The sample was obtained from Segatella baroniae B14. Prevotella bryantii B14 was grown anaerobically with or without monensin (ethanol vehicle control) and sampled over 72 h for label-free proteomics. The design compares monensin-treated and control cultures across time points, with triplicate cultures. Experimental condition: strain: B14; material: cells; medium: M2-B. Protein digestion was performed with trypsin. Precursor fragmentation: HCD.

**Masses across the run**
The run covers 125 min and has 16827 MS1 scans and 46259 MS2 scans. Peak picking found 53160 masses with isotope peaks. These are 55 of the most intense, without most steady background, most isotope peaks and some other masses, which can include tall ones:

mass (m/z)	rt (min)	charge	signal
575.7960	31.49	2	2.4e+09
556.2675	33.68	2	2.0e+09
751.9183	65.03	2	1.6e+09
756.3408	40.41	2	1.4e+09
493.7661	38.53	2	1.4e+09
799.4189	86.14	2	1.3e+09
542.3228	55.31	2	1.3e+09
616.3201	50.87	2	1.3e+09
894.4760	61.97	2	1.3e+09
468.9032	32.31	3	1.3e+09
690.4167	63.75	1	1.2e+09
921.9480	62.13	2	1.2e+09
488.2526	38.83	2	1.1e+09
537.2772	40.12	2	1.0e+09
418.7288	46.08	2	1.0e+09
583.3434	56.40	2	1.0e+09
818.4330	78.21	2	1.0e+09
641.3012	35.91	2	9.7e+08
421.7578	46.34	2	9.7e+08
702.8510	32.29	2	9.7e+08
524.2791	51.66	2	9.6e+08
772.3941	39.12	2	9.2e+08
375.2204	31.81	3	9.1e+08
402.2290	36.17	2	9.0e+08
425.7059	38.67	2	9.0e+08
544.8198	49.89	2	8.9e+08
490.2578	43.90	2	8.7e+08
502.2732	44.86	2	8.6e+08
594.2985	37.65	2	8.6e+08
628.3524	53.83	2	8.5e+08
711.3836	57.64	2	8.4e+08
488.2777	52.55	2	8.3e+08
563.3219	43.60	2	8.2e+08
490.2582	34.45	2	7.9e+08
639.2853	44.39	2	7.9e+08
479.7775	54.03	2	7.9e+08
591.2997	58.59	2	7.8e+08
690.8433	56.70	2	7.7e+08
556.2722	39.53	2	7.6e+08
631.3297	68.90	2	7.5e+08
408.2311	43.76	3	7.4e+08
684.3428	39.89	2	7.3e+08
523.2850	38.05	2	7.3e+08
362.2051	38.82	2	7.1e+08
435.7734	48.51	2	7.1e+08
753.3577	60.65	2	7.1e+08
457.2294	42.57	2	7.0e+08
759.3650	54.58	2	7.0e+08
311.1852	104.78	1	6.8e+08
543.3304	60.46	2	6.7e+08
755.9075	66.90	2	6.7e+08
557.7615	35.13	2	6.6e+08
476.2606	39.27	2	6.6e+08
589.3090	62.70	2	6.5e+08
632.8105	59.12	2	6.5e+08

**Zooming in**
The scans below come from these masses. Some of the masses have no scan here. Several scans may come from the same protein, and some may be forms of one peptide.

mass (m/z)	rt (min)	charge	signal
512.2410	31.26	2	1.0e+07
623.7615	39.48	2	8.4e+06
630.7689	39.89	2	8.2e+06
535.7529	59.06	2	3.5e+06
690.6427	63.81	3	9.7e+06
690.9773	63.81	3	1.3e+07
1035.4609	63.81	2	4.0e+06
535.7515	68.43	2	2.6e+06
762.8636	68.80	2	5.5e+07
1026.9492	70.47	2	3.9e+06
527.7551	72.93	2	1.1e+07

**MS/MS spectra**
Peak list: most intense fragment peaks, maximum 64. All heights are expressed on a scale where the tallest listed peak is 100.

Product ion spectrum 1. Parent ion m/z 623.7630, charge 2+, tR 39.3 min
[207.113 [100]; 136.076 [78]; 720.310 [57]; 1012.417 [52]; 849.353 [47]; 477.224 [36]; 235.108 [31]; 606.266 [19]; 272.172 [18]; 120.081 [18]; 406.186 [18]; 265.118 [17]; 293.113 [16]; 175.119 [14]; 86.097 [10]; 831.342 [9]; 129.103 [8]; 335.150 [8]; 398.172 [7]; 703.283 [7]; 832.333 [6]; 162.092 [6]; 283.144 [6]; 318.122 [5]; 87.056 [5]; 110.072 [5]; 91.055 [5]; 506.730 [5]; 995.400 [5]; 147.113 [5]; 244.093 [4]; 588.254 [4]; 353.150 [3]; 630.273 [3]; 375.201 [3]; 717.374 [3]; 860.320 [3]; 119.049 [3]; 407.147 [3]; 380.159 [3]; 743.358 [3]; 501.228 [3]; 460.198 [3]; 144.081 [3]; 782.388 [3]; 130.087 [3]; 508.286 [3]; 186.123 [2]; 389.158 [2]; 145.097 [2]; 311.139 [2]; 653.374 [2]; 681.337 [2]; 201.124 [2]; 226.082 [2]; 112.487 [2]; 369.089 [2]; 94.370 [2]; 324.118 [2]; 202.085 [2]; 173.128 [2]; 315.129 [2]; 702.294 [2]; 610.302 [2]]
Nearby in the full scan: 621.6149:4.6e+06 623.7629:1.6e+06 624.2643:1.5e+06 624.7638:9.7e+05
Candidate sequences:
* SFYENEAAC(+57.02)R (prob. 99%)
Source protein: Endopeptidase PepO (pepO, D8DYM9, Segatella baroniae)
Matched peaks:
[207.113 [100] "a2"; 136.076 [78] "imm. Y"; 720.310 [57] "y6"; 1012.417 [52] "y8"; 849.353 [47] "y7"; 477.224 [36] "y4"; 235.108 [31] "b2"; 606.266 [19] "y5"; 272.172 [18] "n/a"; 120.081 [18] "imm. F"; 406.186 [18] "y3"; 265.118 [17] "int. YE-28"; 293.113 [16] "int. YE"; 175.119 [14] "y1"; 86.097 [10] "n/a"; 831.342 [9] "y7-18"; 129.103 [8] "n/a"; 335.150 [8] "y2"; 398.172 [7] "b3"; 703.283 [7] "y6-17"; 832.333 [6] "y7-17"; 162.092 [6] "n/a"; 283.144 [6] "int. FY-28"; 318.122 [5] "y2-17"; 87.056 [5] "imm. N"; 110.072 [5] "n/a"; 91.055 [5] "n/a"; 506.730 [5] "n/a"; 995.400 [5] "n/a"; 147.113 [5] "n/a"; 244.093 [4] "int. EN"; 588.254 [4] "y5-18"; 353.150 [3] "n/a"; 630.273 [3] "n/a"; 375.201 [3] "n/a"; 717.374 [3] "n/a"; 860.320 [3] "n/a"; 119.049 [3] "n/a"; 407.147 [3] "n/a"; 380.159 [3] "b3-18"; 743.358 [3] "n/a"; 501.228 [3] "n/a"; 460.198 [3] "y4-17"; 144.081 [3] "n/a"; 782.388 [3] "n/a"; 130.087 [3] "n/a"; 508.286 [3] "n/a"; 186.123 [2] "n/a"; 389.158 [2] "y3-17"; 145.097 [2] "n/a"; 311.139 [2] "int. FY"; 653.374 [2] "n/a"; 681.337 [2] "n/a"; 201.124 [2] "n/a"; 226.082 [2] "int. EN-18"; 112.487 [2] "n/a"; 369.089 [2] "n/a"; 94.370 [2] "n/a"; 324.118 [2] "n/a"; 202.085 [2] "n/a"; 173.128 [2] "n/a"; 315.129 [2] "int. NEA"; 702.294 [2] "y6-18"; 610.302 [2] "n/a"]

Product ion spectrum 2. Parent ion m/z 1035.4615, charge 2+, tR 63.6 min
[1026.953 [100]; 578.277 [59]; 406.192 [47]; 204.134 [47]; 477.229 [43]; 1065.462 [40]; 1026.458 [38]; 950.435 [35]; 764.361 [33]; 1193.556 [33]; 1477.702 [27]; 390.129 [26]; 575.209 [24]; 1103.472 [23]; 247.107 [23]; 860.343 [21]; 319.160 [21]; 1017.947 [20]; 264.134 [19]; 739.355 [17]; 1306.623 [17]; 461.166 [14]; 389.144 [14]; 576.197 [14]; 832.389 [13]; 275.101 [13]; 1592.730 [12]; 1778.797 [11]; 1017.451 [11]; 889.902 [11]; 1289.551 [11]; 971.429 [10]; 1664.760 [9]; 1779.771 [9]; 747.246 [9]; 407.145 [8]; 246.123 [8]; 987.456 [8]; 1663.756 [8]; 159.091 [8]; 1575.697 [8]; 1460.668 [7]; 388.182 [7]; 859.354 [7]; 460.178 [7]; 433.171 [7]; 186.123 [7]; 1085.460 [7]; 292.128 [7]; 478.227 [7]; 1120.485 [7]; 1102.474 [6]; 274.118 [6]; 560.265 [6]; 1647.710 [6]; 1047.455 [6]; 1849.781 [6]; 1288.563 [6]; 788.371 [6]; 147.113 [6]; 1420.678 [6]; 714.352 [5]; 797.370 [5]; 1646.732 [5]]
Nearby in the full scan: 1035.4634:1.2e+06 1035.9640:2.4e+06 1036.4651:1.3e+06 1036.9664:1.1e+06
Candidate sequences:
* QYDADGNLKDWWTASDGK (prob. 99%)
Source protein: Endopeptidase PepO (pepO, D8DYM9, Segatella baroniae)
Matched peaks:
[1026.953 [100] "precursor-17(2+)"; 578.277 [59] "y6"; 406.192 [47] "y4"; 204.134 [47] "y2"; 477.229 [43] "y5"; 1065.462 [40] "y9"; 1026.458 [38] "precursor-18(2+)"; 950.435 [35] "y8"; 764.361 [33] "y7"; 1193.556 [33] "y10"; 1477.702 [27] "y13"; 390.129 [26] "b3-17"; 575.209 [24] "b5-18"; 1103.472 [23] "b10-17"; 247.107 [23] "n/a"; 860.343 [21] "b8-17"; 319.160 [21] "y3"; 1017.947 [20] "n/a"; 264.134 [19] "a2"; 739.355 [17] "y13(2+)"; 1306.623 [17] "n/a"; 461.166 [14] "b4-17"; 389.144 [14] "b3-18"; 576.197 [14] "b5-17"; 832.389 [13] "y15(2+)"; 275.101 [13] "b2-17"; 1592.730 [12] "y14"; 1778.797 [11] "y16"; 1017.451 [11] "n/a"; 889.902 [11] "y16(2+)"; 1289.551 [11] "b11-17"; 971.429 [10] "y17(2+)"; 1664.760 [9] "y15 iso1"; 1779.771 [9] "n/a"; 747.246 [9] "n/a"; 407.145 [8] "n/a"; 246.123 [8] "n/a"; 987.456 [8] "b9-18"; 1663.756 [8] "y15"; 159.091 [8] "imm. W"; 1575.697 [8] "b13-18"; 1460.668 [7] "y13-17"; 388.182 [7] "y4-18"; 859.354 [7] "b8-18"; 460.178 [7] "b4-18"; 433.171 [7] "n/a"; 186.123 [7] "y2-18"; 1085.460 [7] "n/a"; 292.128 [7] "b2"; 478.227 [7] "n/a"; 1120.485 [7] "b10"; 1102.474 [6] "b10-18"; 274.118 [6] "b2-18"; 560.265 [6] "y6-18"; 1647.710 [6] "b14-17"; 1047.455 [6] "y9-18"; 1849.781 [6] "n/a"; 1288.563 [6] "b11-18"; 788.371 [6] "n/a"; 147.113 [6] "y1"; 1420.678 [6] "y12"; 714.352 [5] "n/a"; 797.370 [5] "n/a"; 1646.732 [5] "b14-18"]

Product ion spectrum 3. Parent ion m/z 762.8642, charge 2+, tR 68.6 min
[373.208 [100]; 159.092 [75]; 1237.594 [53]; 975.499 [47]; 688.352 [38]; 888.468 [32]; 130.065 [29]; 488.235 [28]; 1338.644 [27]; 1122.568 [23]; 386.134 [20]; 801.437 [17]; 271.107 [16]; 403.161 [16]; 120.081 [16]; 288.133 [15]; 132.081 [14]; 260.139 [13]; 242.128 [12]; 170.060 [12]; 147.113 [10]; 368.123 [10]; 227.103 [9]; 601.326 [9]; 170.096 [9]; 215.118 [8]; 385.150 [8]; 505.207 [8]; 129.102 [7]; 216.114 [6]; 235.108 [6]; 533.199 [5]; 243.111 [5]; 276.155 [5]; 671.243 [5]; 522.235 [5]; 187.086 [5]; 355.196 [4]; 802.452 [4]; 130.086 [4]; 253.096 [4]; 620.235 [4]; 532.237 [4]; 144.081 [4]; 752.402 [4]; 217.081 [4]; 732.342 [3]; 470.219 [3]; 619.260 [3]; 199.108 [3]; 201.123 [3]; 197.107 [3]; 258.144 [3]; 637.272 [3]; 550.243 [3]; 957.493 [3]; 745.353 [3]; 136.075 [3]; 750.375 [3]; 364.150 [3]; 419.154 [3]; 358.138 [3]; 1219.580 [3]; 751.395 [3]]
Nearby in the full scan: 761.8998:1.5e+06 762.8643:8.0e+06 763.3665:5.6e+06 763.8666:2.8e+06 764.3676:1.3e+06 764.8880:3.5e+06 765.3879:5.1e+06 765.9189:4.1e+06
Candidate sequences:
* WTDFSSLSIDPEK (prob. 99%)
Source protein: Endopeptidase PepO (pepO, D8DYM9, Segatella baroniae)
Matched peaks:
[373.208 [100] "y3"; 159.092 [75] "imm. W"; 1237.594 [53] "y11"; 975.499 [47] "y9"; 688.352 [38] "y6"; 888.468 [32] "y8"; 130.065 [29] "n/a"; 488.235 [28] "y4"; 1338.644 [27] "y12"; 1122.568 [23] "y10"; 386.134 [20] "n/a"; 801.437 [17] "y7"; 271.107 [16] "n/a"; 403.161 [16] "b3"; 120.081 [16] "imm. F"; 288.133 [15] "b2"; 132.081 [14] "n/a"; 260.139 [13] "a2"; 242.128 [12] "n/a"; 170.060 [12] "n/a"; 147.113 [10] "y1"; 368.123 [10] "n/a"; 227.103 [9] "int. PE"; 601.326 [9] "n/a"; 170.096 [9] "n/a"; 215.118 [8] "n/a"; 385.150 [8] "b3-18"; 505.207 [8] "n/a"; 129.102 [7] "y1-18"; 216.114 [6] "n/a"; 235.108 [6] "int. FS"; 533.199 [5] "n/a"; 243.111 [5] "n/a"; 276.155 [5] "y2"; 671.243 [5] "n/a"; 522.235 [5] "n/a"; 187.086 [5] "n/a"; 355.196 [4] "y3-18"; 802.452 [4] "n/a"; 130.086 [4] "y1-17"; 253.096 [4] "n/a"; 620.235 [4] "n/a"; 532.237 [4] "n/a"; 144.081 [4] "n/a"; 752.402 [4] "n/a"; 217.081 [4] "int. TD"; 732.342 [3] "n/a"; 470.219 [3] "n/a"; 619.260 [3] "n/a"; 199.108 [3] "int. PE-28"; 201.123 [3] "int. SL"; 197.107 [3] "n/a"; 258.144 [3] "y2-18"; 637.272 [3] "n/a"; 550.243 [3] "n/a"; 957.493 [3] "y9-18"; 745.353 [3] "n/a"; 136.075 [3] "n/a"; 750.375 [3] "n/a"; 364.150 [3] "int. TDF"; 419.154 [3] "n/a"; 358.138 [3] "n/a"; 1219.580 [3] "y11-18"; 751.395 [3] "n/a"]

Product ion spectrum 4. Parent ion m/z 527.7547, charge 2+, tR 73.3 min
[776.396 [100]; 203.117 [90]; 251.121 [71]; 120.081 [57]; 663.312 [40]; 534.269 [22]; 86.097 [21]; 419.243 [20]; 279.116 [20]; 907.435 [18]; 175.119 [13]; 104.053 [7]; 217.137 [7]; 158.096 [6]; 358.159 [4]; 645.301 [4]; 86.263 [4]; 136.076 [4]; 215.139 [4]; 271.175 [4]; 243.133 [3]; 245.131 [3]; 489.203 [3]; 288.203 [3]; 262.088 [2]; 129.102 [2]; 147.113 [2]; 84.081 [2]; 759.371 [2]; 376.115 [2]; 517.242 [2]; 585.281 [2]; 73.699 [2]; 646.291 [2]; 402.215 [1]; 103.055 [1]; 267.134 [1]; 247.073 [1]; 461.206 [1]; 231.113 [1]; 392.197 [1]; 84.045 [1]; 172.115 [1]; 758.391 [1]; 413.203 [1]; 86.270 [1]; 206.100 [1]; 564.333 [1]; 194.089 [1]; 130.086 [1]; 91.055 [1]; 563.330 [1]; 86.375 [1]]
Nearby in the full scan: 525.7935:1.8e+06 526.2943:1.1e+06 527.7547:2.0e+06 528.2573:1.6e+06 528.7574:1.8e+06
Candidate sequences:
* FMLEDMIR (prob. 99%)
Source protein: Endopeptidase PepO (pepO, D8DYM9, Segatella baroniae)
Matched peaks:
[776.396 [100] "y6"; 203.117 [90] "n/a"; 251.121 [71] "a2"; 120.081 [57] "imm. F"; 663.312 [40] "y5"; 534.269 [22] "y4"; 86.097 [21] "imm. L/I"; 419.243 [20] "y3"; 279.116 [20] "b2"; 907.435 [18] "y7"; 175.119 [13] "y1"; 104.053 [7] "imm. M"; 217.137 [7] "int. ML-28"; 158.096 [6] "n/a"; 358.159 [4] "int. LED"; 645.301 [4] "y5-18"; 86.263 [4] "n/a"; 136.076 [4] "n/a"; 215.139 [4] "int. LE-28"; 271.175 [4] "y2-17"; 243.133 [3] "int. LE"; 245.131 [3] "int. ML"; 489.203 [3] "int. MLED"; 288.203 [3] "y2"; 262.088 [2] "n/a"; 129.102 [2] "n/a"; 147.113 [2] "n/a"; 84.081 [2] "n/a"; 759.371 [2] "y6-17"; 376.115 [2] "int. EDM"; 517.242 [2] "y4-17"; 585.281 [2] "n/a"; 73.699 [2] "n/a"; 646.291 [2] "y5-17"; 402.215 [1] "y3-17"; 103.055 [1] "n/a"; 267.134 [1] "n/a"; 247.073 [1] "int. DM"; 461.206 [1] "n/a"; 231.113 [1] "n/a"; 392.197 [1] "b3"; 84.045 [1] "imm. E-18"; 172.115 [1] "n/a"; 758.391 [1] "y6-18"; 413.203 [1] "n/a"; 86.270 [1] "n/a"; 206.100 [1] "n/a"; 564.333 [1] "n/a"; 194.089 [1] "n/a"; 130.086 [1] "n/a"; 91.055 [1] "n/a"; 563.330 [1] "n/a"; 86.375 [1] "n/a"]

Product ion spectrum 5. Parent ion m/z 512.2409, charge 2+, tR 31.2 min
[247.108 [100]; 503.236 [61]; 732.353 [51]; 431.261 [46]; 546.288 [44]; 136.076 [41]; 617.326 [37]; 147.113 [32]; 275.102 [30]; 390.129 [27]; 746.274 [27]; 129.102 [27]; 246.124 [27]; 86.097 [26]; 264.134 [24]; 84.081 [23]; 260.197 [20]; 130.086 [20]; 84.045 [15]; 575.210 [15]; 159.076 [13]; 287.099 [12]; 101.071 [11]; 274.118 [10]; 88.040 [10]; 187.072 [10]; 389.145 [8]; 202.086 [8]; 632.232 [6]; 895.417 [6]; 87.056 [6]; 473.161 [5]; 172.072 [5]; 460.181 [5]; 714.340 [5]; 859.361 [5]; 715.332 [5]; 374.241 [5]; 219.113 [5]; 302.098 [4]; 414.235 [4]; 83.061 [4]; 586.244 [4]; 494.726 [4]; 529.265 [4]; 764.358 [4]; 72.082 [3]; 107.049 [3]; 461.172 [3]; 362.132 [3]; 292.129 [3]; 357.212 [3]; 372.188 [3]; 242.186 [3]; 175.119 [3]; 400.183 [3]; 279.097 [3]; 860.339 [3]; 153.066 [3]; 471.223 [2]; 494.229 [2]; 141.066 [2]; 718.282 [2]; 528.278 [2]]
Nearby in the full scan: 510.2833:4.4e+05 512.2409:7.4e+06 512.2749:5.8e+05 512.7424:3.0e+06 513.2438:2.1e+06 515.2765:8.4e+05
Relative to scan 2, this peptide measures about 1046.44 Da lighter. The peaks in common include scan 2's b2 and y1. Shifted by that mass: scan 2's y12 to 374.241 (y3 here), y13 to 431.261 (y4 here), y14 to 546.288 (y5 here), y15 to 617.326 (y6 here), y16 to 732.353 (y7 here).
Candidate sequences:
* QYDADGNLK (prob. 99%)
Source protein: Endopeptidase PepO (pepO, D8DYM9, Segatella baroniae)
Matched peaks:
[247.108 [100] "n/a"; 503.236 [61] "precursor-18(2+)"; 732.353 [51] "y7"; 431.261 [46] "y4"; 546.288 [44] "y5"; 136.076 [41] "imm. Y"; 617.326 [37] "y6"; 147.113 [32] "y1"; 275.102 [30] "b2-17"; 390.129 [27] "b3-17"; 746.274 [27] "b7-18"; 129.102 [27] "y1-18"; 246.124 [27] "n/a"; 86.097 [26] "imm. L/I"; 264.134 [24] "a2"; 84.081 [23] "imm. K-17"; 260.197 [20] "y2"; 130.086 [20] "y1-17"; 84.045 [15] "imm. Q-17"; 575.210 [15] "b5-18"; 159.076 [13] "int. DA-28"; 287.099 [12] "int. DGN"; 101.071 [11] "a1"; 274.118 [10] "b2-18"; 88.040 [10] "imm. D"; 187.072 [10] "int. DA"; 389.145 [8] "b3-18"; 202.086 [8] "n/a"; 632.232 [6] "b6-18"; 895.417 [6] "y8"; 87.056 [6] "imm. N"; 473.161 [5] "n/a"; 172.072 [5] "int. GN"; 460.181 [5] "b4-18"; 714.340 [5] "y7-18"; 859.361 [5] "b8-18"; 715.332 [5] "y7-17"; 374.241 [5] "y3"; 219.113 [5] "n/a"; 302.098 [4] "int. DAD"; 414.235 [4] "y4-17"; 83.061 [4] "n/a"; 586.244 [4] "n/a"; 494.726 [4] "n/a"; 529.265 [4] "y5-17"; 764.358 [4] "n/a"; 72.082 [3] "n/a"; 107.049 [3] "n/a"; 461.172 [3] "b4-17"; 362.132 [3] "n/a"; 292.129 [3] "b2"; 357.212 [3] "y3-17"; 372.188 [3] "n/a"; 242.186 [3] "y2-18"; 175.119 [3] "n/a"; 400.183 [3] "int. DGNL"; 279.097 [3] "int. YD"; 860.339 [3] "b8-17"; 153.066 [3] "n/a"; 471.223 [2] "n/a"; 494.229 [2] "n/a"; 141.066 [2] "n/a"; 718.282 [2] "n/a"; 528.278 [2] "y5-18"]

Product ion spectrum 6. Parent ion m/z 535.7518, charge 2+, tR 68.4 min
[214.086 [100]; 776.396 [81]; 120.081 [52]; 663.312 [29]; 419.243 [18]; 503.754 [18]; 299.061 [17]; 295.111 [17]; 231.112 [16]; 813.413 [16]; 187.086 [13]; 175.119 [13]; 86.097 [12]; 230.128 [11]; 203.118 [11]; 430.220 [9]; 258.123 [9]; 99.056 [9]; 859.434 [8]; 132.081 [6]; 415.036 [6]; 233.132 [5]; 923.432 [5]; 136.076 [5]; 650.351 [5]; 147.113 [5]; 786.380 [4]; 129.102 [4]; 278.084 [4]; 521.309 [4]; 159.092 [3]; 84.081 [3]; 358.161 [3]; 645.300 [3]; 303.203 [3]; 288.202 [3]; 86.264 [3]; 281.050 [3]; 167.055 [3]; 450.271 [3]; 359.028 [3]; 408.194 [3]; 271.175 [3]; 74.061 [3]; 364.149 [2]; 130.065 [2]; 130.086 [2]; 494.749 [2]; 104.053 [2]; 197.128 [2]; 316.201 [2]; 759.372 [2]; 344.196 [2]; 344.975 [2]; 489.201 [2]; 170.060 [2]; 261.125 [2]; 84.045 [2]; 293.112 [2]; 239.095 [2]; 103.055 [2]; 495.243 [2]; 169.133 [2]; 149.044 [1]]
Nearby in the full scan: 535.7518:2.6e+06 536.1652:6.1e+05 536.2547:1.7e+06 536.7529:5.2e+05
Compared with scan 4, the neutral mass is about 15.99 Da heavier. The peaks in common include scan 4's y1, y2, y3, y5 and y6. Shifted by that mass: scan 4's b2 to 295.111, b3 to 408.194, y7 to 923.432.
Candidate sequences:
* FM(+15.99)LEDMIR (prob. 99%)
Source protein: Endopeptidase PepO (pepO, D8DYM9, Segatella baroniae)
Matched peaks:
[214.086 [100] "n/a"; 776.396 [81] "y6"; 120.081 [52] "imm. F"; 663.312 [29] "y5"; 419.243 [18] "y3"; 503.754 [18] "precursor-64(2+)"; 299.061 [17] "n/a"; 295.111 [17] "b2"; 231.112 [16] "b2-64"; 813.413 [16] "n/a"; 187.086 [13] "n/a"; 175.119 [13] "y1"; 86.097 [12] "imm. L/I"; 230.128 [11] "n/a"; 203.118 [11] "n/a"; 430.220 [9] "n/a"; 258.123 [9] "n/a"; 99.056 [9] "n/a"; 859.434 [8] "y7-64"; 132.081 [6] "n/a"; 415.036 [6] "n/a"; 233.132 [5] "int. M(+15.99)L-28"; 923.432 [5] "y7"; 136.076 [5] "n/a"; 650.351 [5] "n/a"; 147.113 [5] "n/a"; 786.380 [4] "n/a"; 129.102 [4] "n/a"; 278.084 [4] "n/a"; 521.309 [4] "n/a"; 159.092 [3] "n/a"; 84.081 [3] "n/a"; 358.161 [3] "int. LED"; 645.300 [3] "y5-18"; 303.203 [3] "n/a"; 288.202 [3] "y2"; 86.264 [3] "n/a"; 281.050 [3] "n/a"; 167.055 [3] "n/a"; 450.271 [3] "n/a"; 359.028 [3] "n/a"; 408.194 [3] "b3"; 271.175 [3] "y2-17"; 74.061 [3] "n/a"; 364.149 [2] "n/a"; 130.065 [2] "n/a"; 130.086 [2] "n/a"; 494.749 [2] "n/a"; 104.053 [2] "imm. M"; 197.128 [2] "n/a"; 316.201 [2] "n/a"; 759.372 [2] "y6-17"; 344.196 [2] "b3-64"; 344.975 [2] "n/a"; 489.201 [2] "int. LEDM"; 170.060 [2] "n/a"; 261.125 [2] "int. M(+15.99)L"; 84.045 [2] "imm. E-18"; 293.112 [2] "n/a"; 239.095 [2] "n/a"; 103.055 [2] "n/a"; 495.243 [2] "n/a"; 169.133 [2] "n/a"; 149.044 [1] "n/a"]
Probable second peptide in the scan: AWYEAFGVK, 2+, precursor 535.77. Ions: 147.113 is y1; 258.123 is b2; 303.203 is y3; 450.271 is y4; 521.309 is y5; 650.351 is y6; 813.413 is y7

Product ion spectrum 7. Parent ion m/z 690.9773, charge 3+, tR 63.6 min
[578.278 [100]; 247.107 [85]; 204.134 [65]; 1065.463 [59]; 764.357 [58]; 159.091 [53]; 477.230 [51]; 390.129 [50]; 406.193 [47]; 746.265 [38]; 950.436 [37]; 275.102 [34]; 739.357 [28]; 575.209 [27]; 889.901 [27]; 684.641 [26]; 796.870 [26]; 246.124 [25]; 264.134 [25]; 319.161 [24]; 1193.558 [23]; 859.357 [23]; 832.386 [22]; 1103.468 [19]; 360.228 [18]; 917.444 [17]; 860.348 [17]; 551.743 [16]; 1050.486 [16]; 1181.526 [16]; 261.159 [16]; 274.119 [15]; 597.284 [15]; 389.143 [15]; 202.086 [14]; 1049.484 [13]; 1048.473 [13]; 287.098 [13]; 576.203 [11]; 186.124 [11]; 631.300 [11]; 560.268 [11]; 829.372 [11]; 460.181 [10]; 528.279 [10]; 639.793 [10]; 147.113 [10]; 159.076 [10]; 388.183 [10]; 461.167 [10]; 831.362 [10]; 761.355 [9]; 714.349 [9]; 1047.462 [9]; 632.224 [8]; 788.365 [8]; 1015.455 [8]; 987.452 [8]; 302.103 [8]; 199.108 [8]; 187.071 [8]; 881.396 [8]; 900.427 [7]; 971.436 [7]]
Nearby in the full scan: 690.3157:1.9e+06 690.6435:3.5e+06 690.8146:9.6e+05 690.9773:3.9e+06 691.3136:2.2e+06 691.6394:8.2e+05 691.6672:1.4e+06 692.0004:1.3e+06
Candidate sequences:
* QYDADGNLKDWWTASDGK with an M+1 precursor (prob. 99%)
Source protein: Endopeptidase PepO (pepO, D8DYM9, Segatella baroniae)
Matched peaks:
[578.278 [100] "y6"; 247.107 [85] "n/a"; 204.134 [65] "y2"; 1065.463 [59] "y9"; 764.357 [58] "y7"; 159.091 [53] "imm. W"; 477.230 [51] "y5"; 390.129 [50] "b3-17"; 406.193 [47] "y4"; 746.265 [38] "n/a"; 950.436 [37] "y8"; 275.102 [34] "b2-17"; 739.357 [28] "y13(2+)"; 575.209 [27] "b5-18"; 889.901 [27] "y16(2+)"; 684.641 [26] "precursor-18(3+)"; 796.870 [26] "y14(2+)"; 246.124 [25] "n/a"; 264.134 [25] "a2"; 319.161 [24] "y3"; 1193.558 [23] "y10"; 859.357 [23] "b8-18"; 832.386 [22] "y15(2+)"; 1103.468 [19] "b10-17"; 360.228 [18] "n/a"; 917.444 [17] "n/a"; 860.348 [17] "b8-17"; 551.743 [16] "b10-18(2+)"; 1050.486 [16] "n/a"; 1181.526 [16] "n/a"; 261.159 [16] "n/a"; 274.119 [15] "b2-18"; 597.284 [15] "y10(2+)"; 389.143 [15] "b3-18"; 202.086 [14] "n/a"; 1049.484 [13] "n/a"; 1048.473 [13] "n/a"; 287.098 [13] "int. DGN"; 576.203 [11] "n/a"; 186.124 [11] "y2-18"; 631.300 [11] "n/a"; 560.268 [11] "y6-18"; 829.372 [11] "n/a"; 460.181 [10] "b4-18"; 528.279 [10] "n/a"; 639.793 [10] "n/a"; 147.113 [10] "y1"; 159.076 [10] "int. AS"; 388.183 [10] "y4-18"; 461.167 [10] "b4-17"; 831.362 [10] "n/a"; 761.355 [9] "n/a"; 714.349 [9] "n/a"; 1047.462 [9] "n/a"; 632.224 [8] "n/a"; 788.365 [8] "n/a"; 1015.455 [8] "n/a"; 987.452 [8] "b9-18"; 302.103 [8] "n/a"; 199.108 [8] "n/a"; 187.071 [8] "int. DA"; 881.396 [8] "y16-17(2+)"; 900.427 [7] "n/a"; 971.436 [7] "y17(2+)"]

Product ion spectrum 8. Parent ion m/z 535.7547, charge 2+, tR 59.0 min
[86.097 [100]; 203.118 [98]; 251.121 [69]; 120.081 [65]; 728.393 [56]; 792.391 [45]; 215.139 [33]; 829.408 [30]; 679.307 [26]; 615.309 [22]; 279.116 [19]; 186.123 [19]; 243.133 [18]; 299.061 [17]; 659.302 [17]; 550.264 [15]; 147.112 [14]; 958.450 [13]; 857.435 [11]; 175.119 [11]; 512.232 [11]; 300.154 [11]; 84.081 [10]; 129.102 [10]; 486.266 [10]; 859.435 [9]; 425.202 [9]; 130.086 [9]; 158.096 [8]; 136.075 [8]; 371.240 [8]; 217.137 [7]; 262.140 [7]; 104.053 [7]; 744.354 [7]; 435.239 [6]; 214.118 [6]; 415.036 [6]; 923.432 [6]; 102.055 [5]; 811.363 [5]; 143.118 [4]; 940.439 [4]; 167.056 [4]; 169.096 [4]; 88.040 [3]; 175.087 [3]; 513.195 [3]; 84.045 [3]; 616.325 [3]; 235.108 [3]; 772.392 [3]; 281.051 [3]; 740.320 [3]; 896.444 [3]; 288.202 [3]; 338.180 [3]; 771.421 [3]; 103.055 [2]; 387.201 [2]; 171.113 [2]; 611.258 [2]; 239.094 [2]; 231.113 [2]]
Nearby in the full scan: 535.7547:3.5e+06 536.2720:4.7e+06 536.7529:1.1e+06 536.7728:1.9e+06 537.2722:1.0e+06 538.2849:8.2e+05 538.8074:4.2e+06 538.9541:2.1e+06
Same precursor as scan 6, but 9 min earlier. A modification may sit on another residue here, which would move the fragments between the two sites. The peaks in common include that scan's y1, y2 and y7.
Candidate sequences:
* FMLEDM(+15.99)IR (prob. 99%)
Source protein: Endopeptidase PepO (pepO, D8DYM9, Segatella baroniae)
Matched peaks:
[86.097 [100] "imm. L/I"; 203.118 [98] "n/a"; 251.121 [69] "a2"; 120.081 [65] "imm. F"; 728.393 [56] "y6-64"; 792.391 [45] "y6"; 215.139 [33] "n/a"; 829.408 [30] "n/a"; 679.307 [26] "y5"; 615.309 [22] "y5-64"; 279.116 [19] "b2"; 186.123 [19] "n/a"; 243.133 [18] "n/a"; 299.061 [17] "n/a"; 659.302 [17] "n/a"; 550.264 [15] "y4"; 147.112 [14] "n/a"; 958.450 [13] "n/a"; 857.435 [11] "n/a"; 175.119 [11] "y1"; 512.232 [11] "n/a"; 300.154 [11] "n/a"; 84.081 [10] "n/a"; 129.102 [10] "n/a"; 486.266 [10] "y4-64"; 859.435 [9] "y7-64"; 425.202 [9] "n/a"; 130.086 [9] "n/a"; 158.096 [8] "n/a"; 136.075 [8] "n/a"; 371.240 [8] "y3-64"; 217.137 [7] "n/a"; 262.140 [7] "n/a"; 104.053 [7] "imm. M"; 744.354 [7] "n/a"; 435.239 [6] "y3"; 214.118 [6] "n/a"; 415.036 [6] "n/a"; 923.432 [6] "y7"; 102.055 [5] "imm. E"; 811.363 [5] "n/a"; 143.118 [4] "n/a"; 940.439 [4] "n/a"; 167.056 [4] "n/a"; 169.096 [4] "n/a"; 88.040 [3] "imm. D"; 175.087 [3] "n/a"; 513.195 [3] "n/a"; 84.045 [3] "imm. E-18"; 616.325 [3] "n/a"; 235.108 [3] "n/a"; 772.392 [3] "n/a"; 281.051 [3] "n/a"; 740.320 [3] "n/a"; 896.444 [3] "n/a"; 288.202 [3] "y2"; 338.180 [3] "n/a"; 771.421 [3] "n/a"; 103.055 [2] "n/a"; 387.201 [2] "n/a"; 171.113 [2] "n/a"; 611.258 [2] "n/a"; 239.094 [2] "n/a"; 231.113 [2] "n/a"]
Probable second peptide in the scan: IEGIFSYDK, 2+, precursor 536.27. Ions: 147.112 is y1; 243.133 is b2; 262.140 is y2; 300.154 is b3; 425.202 is y3; 512.232 is y4; 659.302 is y5; 829.408 is y7; 958.450 is y8

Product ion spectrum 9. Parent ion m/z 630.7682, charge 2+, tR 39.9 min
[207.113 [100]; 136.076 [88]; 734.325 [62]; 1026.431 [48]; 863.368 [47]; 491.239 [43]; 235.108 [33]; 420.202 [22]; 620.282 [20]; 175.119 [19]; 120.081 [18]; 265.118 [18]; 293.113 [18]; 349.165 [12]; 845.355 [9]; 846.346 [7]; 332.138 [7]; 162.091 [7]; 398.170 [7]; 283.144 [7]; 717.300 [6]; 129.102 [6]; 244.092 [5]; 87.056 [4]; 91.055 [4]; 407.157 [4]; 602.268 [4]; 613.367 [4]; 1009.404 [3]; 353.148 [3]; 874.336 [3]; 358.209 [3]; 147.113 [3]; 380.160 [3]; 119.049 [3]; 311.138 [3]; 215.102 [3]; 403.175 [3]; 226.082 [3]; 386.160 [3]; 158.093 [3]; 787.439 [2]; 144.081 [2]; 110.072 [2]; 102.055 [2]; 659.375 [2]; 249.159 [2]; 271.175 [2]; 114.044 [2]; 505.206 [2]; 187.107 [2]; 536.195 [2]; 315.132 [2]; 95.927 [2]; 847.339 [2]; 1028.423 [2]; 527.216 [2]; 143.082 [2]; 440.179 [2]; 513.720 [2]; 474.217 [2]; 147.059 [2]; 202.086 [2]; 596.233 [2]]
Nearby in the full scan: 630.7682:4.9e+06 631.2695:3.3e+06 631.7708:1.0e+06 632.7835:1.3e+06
Compared with scan 1, the neutral mass is about 14.01 Da heavier. The peaks in common include scan 1's b2, b3 and y1. Moved by the same mass: scan 1's y2 to 349.165, y3 to 420.202, y4 to 491.239, y5 to 620.282, y6 to 734.325.
Candidate sequences:
* SFYENEAAC(+71.04)R (prob. 90%)
Source protein: Endopeptidase PepO (pepO, D8DYM9, Segatella baroniae)
Matched peaks:
[207.113 [100] "a2"; 136.076 [88] "imm. Y"; 734.325 [62] "y6"; 1026.431 [48] "y8"; 863.368 [47] "y7"; 491.239 [43] "y4"; 235.108 [33] "b2"; 420.202 [22] "y3"; 620.282 [20] "y5"; 175.119 [19] "y1"; 120.081 [18] "imm. F"; 265.118 [18] "int. YE-28"; 293.113 [18] "int. YE"; 349.165 [12] "y2"; 845.355 [9] "y7-18"; 846.346 [7] "y7-17"; 332.138 [7] "y2-17"; 162.091 [7] "n/a"; 398.170 [7] "b3"; 283.144 [7] "int. FY-28"; 717.300 [6] "y6-17"; 129.102 [6] "n/a"; 244.092 [5] "int. EN"; 87.056 [4] "imm. N"; 91.055 [4] "n/a"; 407.157 [4] "int. YEN"; 602.268 [4] "y5-18"; 613.367 [4] "n/a"; 1009.404 [3] "y8-17"; 353.148 [3] "n/a"; 874.336 [3] "n/a"; 358.209 [3] "n/a"; 147.113 [3] "n/a"; 380.160 [3] "b3-18"; 119.049 [3] "n/a"; 311.138 [3] "int. FY"; 215.102 [3] "n/a"; 403.175 [3] "y3-17"; 226.082 [3] "int. EN-18"; 386.160 [3] "n/a"; 158.093 [3] "y1-17"; 787.439 [2] "n/a"; 144.081 [2] "n/a"; 110.072 [2] "n/a"; 102.055 [2] "imm. E"; 659.375 [2] "n/a"; 249.159 [2] "n/a"; 271.175 [2] "n/a"; 114.044 [2] "n/a"; 505.206 [2] "y8-17(2+)"; 187.107 [2] "n/a"; 536.195 [2] "int. YENE"; 315.132 [2] "int. NEA"; 95.927 [2] "n/a"; 847.339 [2] "n/a"; 1028.423 [2] "n/a"; 527.216 [2] "b4"; 143.082 [2] "int. AA"; 440.179 [2] "int. FYE"; 513.720 [2] "y8(2+)"; 474.217 [2] "y4-17"; 147.059 [2] "n/a"; 202.086 [2] "n/a"; 596.233 [2] "n/a"]

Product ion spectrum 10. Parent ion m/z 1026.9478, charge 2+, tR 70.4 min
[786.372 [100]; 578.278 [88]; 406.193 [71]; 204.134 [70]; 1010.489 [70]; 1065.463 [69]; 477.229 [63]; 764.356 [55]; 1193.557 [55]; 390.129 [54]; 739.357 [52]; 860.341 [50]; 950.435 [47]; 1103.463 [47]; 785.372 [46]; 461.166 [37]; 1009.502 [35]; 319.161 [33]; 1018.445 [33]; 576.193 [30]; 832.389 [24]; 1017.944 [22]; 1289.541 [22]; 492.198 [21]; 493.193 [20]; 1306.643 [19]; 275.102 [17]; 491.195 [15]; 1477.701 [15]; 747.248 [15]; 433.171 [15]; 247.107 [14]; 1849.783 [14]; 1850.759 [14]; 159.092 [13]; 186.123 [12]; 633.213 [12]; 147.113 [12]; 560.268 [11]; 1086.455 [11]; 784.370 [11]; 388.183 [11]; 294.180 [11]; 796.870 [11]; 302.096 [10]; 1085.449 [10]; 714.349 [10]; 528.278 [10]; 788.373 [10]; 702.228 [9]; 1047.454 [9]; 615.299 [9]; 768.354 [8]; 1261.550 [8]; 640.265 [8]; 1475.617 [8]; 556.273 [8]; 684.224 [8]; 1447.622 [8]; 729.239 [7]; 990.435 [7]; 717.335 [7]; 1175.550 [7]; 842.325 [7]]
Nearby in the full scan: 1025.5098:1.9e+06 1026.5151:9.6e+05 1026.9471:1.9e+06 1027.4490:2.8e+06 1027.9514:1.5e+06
Compared with scan 2, the neutral mass is about 17.03 Da lighter. Recurring here: scan 2's y6, y7, y8, y9, y10, y13, y13(2+) and y15(2+). Shifted by that mass: that scan's b2 to 275.102, b10 to 1103.463.
Candidate sequences:
* (-17.03)-QYDADGNLKDWWTASDGK (prob. 99%)
Source protein: Endopeptidase PepO (pepO, D8DYM9, Segatella baroniae)
Matched peaks:
[786.372 [100] "n/a"; 578.278 [88] "y6"; 406.193 [71] "y4"; 204.134 [70] "y2"; 1010.489 [70] "n/a"; 1065.463 [69] "y9"; 477.229 [63] "y5"; 764.356 [55] "y7"; 1193.557 [55] "y10"; 390.129 [54] "b3"; 739.357 [52] "y13(2+)"; 860.341 [50] "b8"; 950.435 [47] "y8"; 1103.463 [47] "b10"; 785.372 [46] "n/a"; 461.166 [37] "b4"; 1009.502 [35] "n/a"; 319.161 [33] "y3"; 1018.445 [33] "precursor-17(2+)"; 576.193 [30] "b5"; 832.389 [24] "y15(2+)"; 1017.944 [22] "precursor-18(2+)"; 1289.541 [22] "b11"; 492.198 [21] "n/a"; 493.193 [20] "n/a"; 1306.643 [19] "y11"; 275.102 [17] "b2"; 491.195 [15] "n/a"; 1477.701 [15] "y13"; 747.248 [15] "n/a"; 433.171 [15] "a4"; 247.107 [14] "a2"; 1849.783 [14] "n/a"; 1850.759 [14] "n/a"; 159.092 [13] "imm. W"; 186.123 [12] "y2-18"; 633.213 [12] "b6"; 147.113 [12] "y1"; 560.268 [11] "y6-18"; 1086.455 [11] "b10-18 iso1"; 784.370 [11] "n/a"; 388.183 [11] "y4-18"; 294.180 [11] "n/a"; 796.870 [11] "y14(2+)"; 302.096 [10] "int. DAD"; 1085.449 [10] "b10-18"; 714.349 [10] "n/a"; 528.278 [10] "n/a"; 788.373 [10] "n/a"; 702.228 [9] "n/a"; 1047.454 [9] "y9-18"; 615.299 [9] "n/a"; 768.354 [8] "n/a"; 1261.550 [8] "a11"; 640.265 [8] "n/a"; 1475.617 [8] "b12"; 556.273 [8] "n/a"; 684.224 [8] "n/a"; 1447.622 [8] "a12"; 729.239 [7] "n/a"; 990.435 [7] "n/a"; 717.335 [7] "n/a"; 1175.550 [7] "y10-18"; 842.325 [7] "b8-18"]

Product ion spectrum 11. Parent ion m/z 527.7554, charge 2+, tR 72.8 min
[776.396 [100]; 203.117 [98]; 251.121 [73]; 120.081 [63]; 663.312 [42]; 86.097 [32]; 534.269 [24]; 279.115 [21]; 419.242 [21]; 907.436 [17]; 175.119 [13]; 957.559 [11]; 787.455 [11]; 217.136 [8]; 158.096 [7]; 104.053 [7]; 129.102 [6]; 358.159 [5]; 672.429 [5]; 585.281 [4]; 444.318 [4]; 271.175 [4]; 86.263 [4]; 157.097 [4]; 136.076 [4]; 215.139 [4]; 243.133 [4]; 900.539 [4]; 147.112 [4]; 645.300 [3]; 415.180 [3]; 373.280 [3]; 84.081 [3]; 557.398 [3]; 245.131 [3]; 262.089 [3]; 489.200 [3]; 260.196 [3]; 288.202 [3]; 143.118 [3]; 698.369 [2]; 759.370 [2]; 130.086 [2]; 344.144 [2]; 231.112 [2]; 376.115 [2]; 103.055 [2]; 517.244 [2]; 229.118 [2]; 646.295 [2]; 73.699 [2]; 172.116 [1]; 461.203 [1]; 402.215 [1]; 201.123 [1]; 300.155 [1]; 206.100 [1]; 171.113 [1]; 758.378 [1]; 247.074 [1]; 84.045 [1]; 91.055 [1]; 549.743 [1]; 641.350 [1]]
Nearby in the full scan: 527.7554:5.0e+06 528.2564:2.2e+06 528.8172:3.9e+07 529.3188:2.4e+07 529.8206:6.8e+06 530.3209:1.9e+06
Same precursor as scan 4 and at about the same time. Recurring here: that scan's b2, y1, y2, y3, y4, y5, y6 and y7.
Candidate sequences:
* FMLEDMIR (prob. 99%)
Source protein: Endopeptidase PepO (pepO, D8DYM9, Segatella baroniae)
Matched peaks:
[776.396 [100] "y6"; 203.117 [98] "n/a"; 251.121 [73] "a2"; 120.081 [63] "imm. F"; 663.312 [42] "y5"; 86.097 [32] "imm. L/I"; 534.269 [24] "y4"; 279.115 [21] "b2"; 419.242 [21] "y3"; 907.436 [17] "y7"; 175.119 [13] "y1"; 957.559 [11] "n/a"; 787.455 [11] "n/a"; 217.136 [8] "int. ML-28"; 158.096 [7] "n/a"; 104.053 [7] "imm. M"; 129.102 [6] "n/a"; 358.159 [5] "int. LED"; 672.429 [5] "n/a"; 585.281 [4] "n/a"; 444.318 [4] "n/a"; 271.175 [4] "y2-17"; 86.263 [4] "n/a"; 157.097 [4] "n/a"; 136.076 [4] "n/a"; 215.139 [4] "int. LE-28"; 243.133 [4] "int. LE"; 900.539 [4] "n/a"; 147.112 [4] "n/a"; 645.300 [3] "y5-18"; 415.180 [3] "n/a"; 373.280 [3] "n/a"; 84.081 [3] "n/a"; 557.398 [3] "n/a"; 245.131 [3] "int. ML"; 262.089 [3] "n/a"; 489.200 [3] "int. MLED"; 260.196 [3] "n/a"; 288.202 [3] "y2"; 143.118 [3] "n/a"; 698.369 [2] "n/a"; 759.370 [2] "y6-17"; 130.086 [2] "n/a"; 344.144 [2] "n/a"; 231.112 [2] "n/a"; 376.115 [2] "int. EDM"; 103.055 [2] "n/a"; 517.244 [2] "y4-17"; 229.118 [2] "n/a"; 646.295 [2] "n/a"; 73.699 [2] "n/a"; 172.116 [1] "n/a"; 461.203 [1] "n/a"; 402.215 [1] "y3-17"; 201.123 [1] "n/a"; 300.155 [1] "n/a"; 206.100 [1] "n/a"; 171.113 [1] "n/a"; 758.378 [1] "y6-18"; 247.074 [1] "int. DM"; 84.045 [1] "imm. E-18"; 91.055 [1] "n/a"; 549.743 [1] "n/a"; 641.350 [1] "n/a"]

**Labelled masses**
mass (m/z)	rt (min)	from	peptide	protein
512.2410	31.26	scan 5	QYDADGNLK	pepO
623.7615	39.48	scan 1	SFYENEAAC(+57.02)R	pepO
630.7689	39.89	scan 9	SFYENEAAC(+71.04)R	pepO
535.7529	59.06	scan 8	FMLEDM(+15.99)IR	pepO
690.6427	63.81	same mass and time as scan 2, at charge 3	QYDADGNLKDWWTASDGK	pepO
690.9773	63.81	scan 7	QYDADGNLKDWWTASDGK with an M+1 precursor	pepO
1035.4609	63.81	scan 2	QYDADGNLKDWWTASDGK	pepO
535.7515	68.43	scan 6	FM(+15.99)LEDMIR	pepO
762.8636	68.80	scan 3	WTDFSSLSIDPEK	pepO
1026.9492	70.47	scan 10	(-17.03)-QYDADGNLKDWWTASDGK	pepO
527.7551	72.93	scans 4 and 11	FMLEDMIR	pepO

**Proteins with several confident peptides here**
- Scans 1, 2, 3, 4, 5, 6, 7, 8, 9, 10 and 11: 5 peptides of Endopeptidase PepO (pepO, D8DYM9, Segatella baroniae). These scans cover residues 413-435, 437-444 and 517-534 of its 668 residues.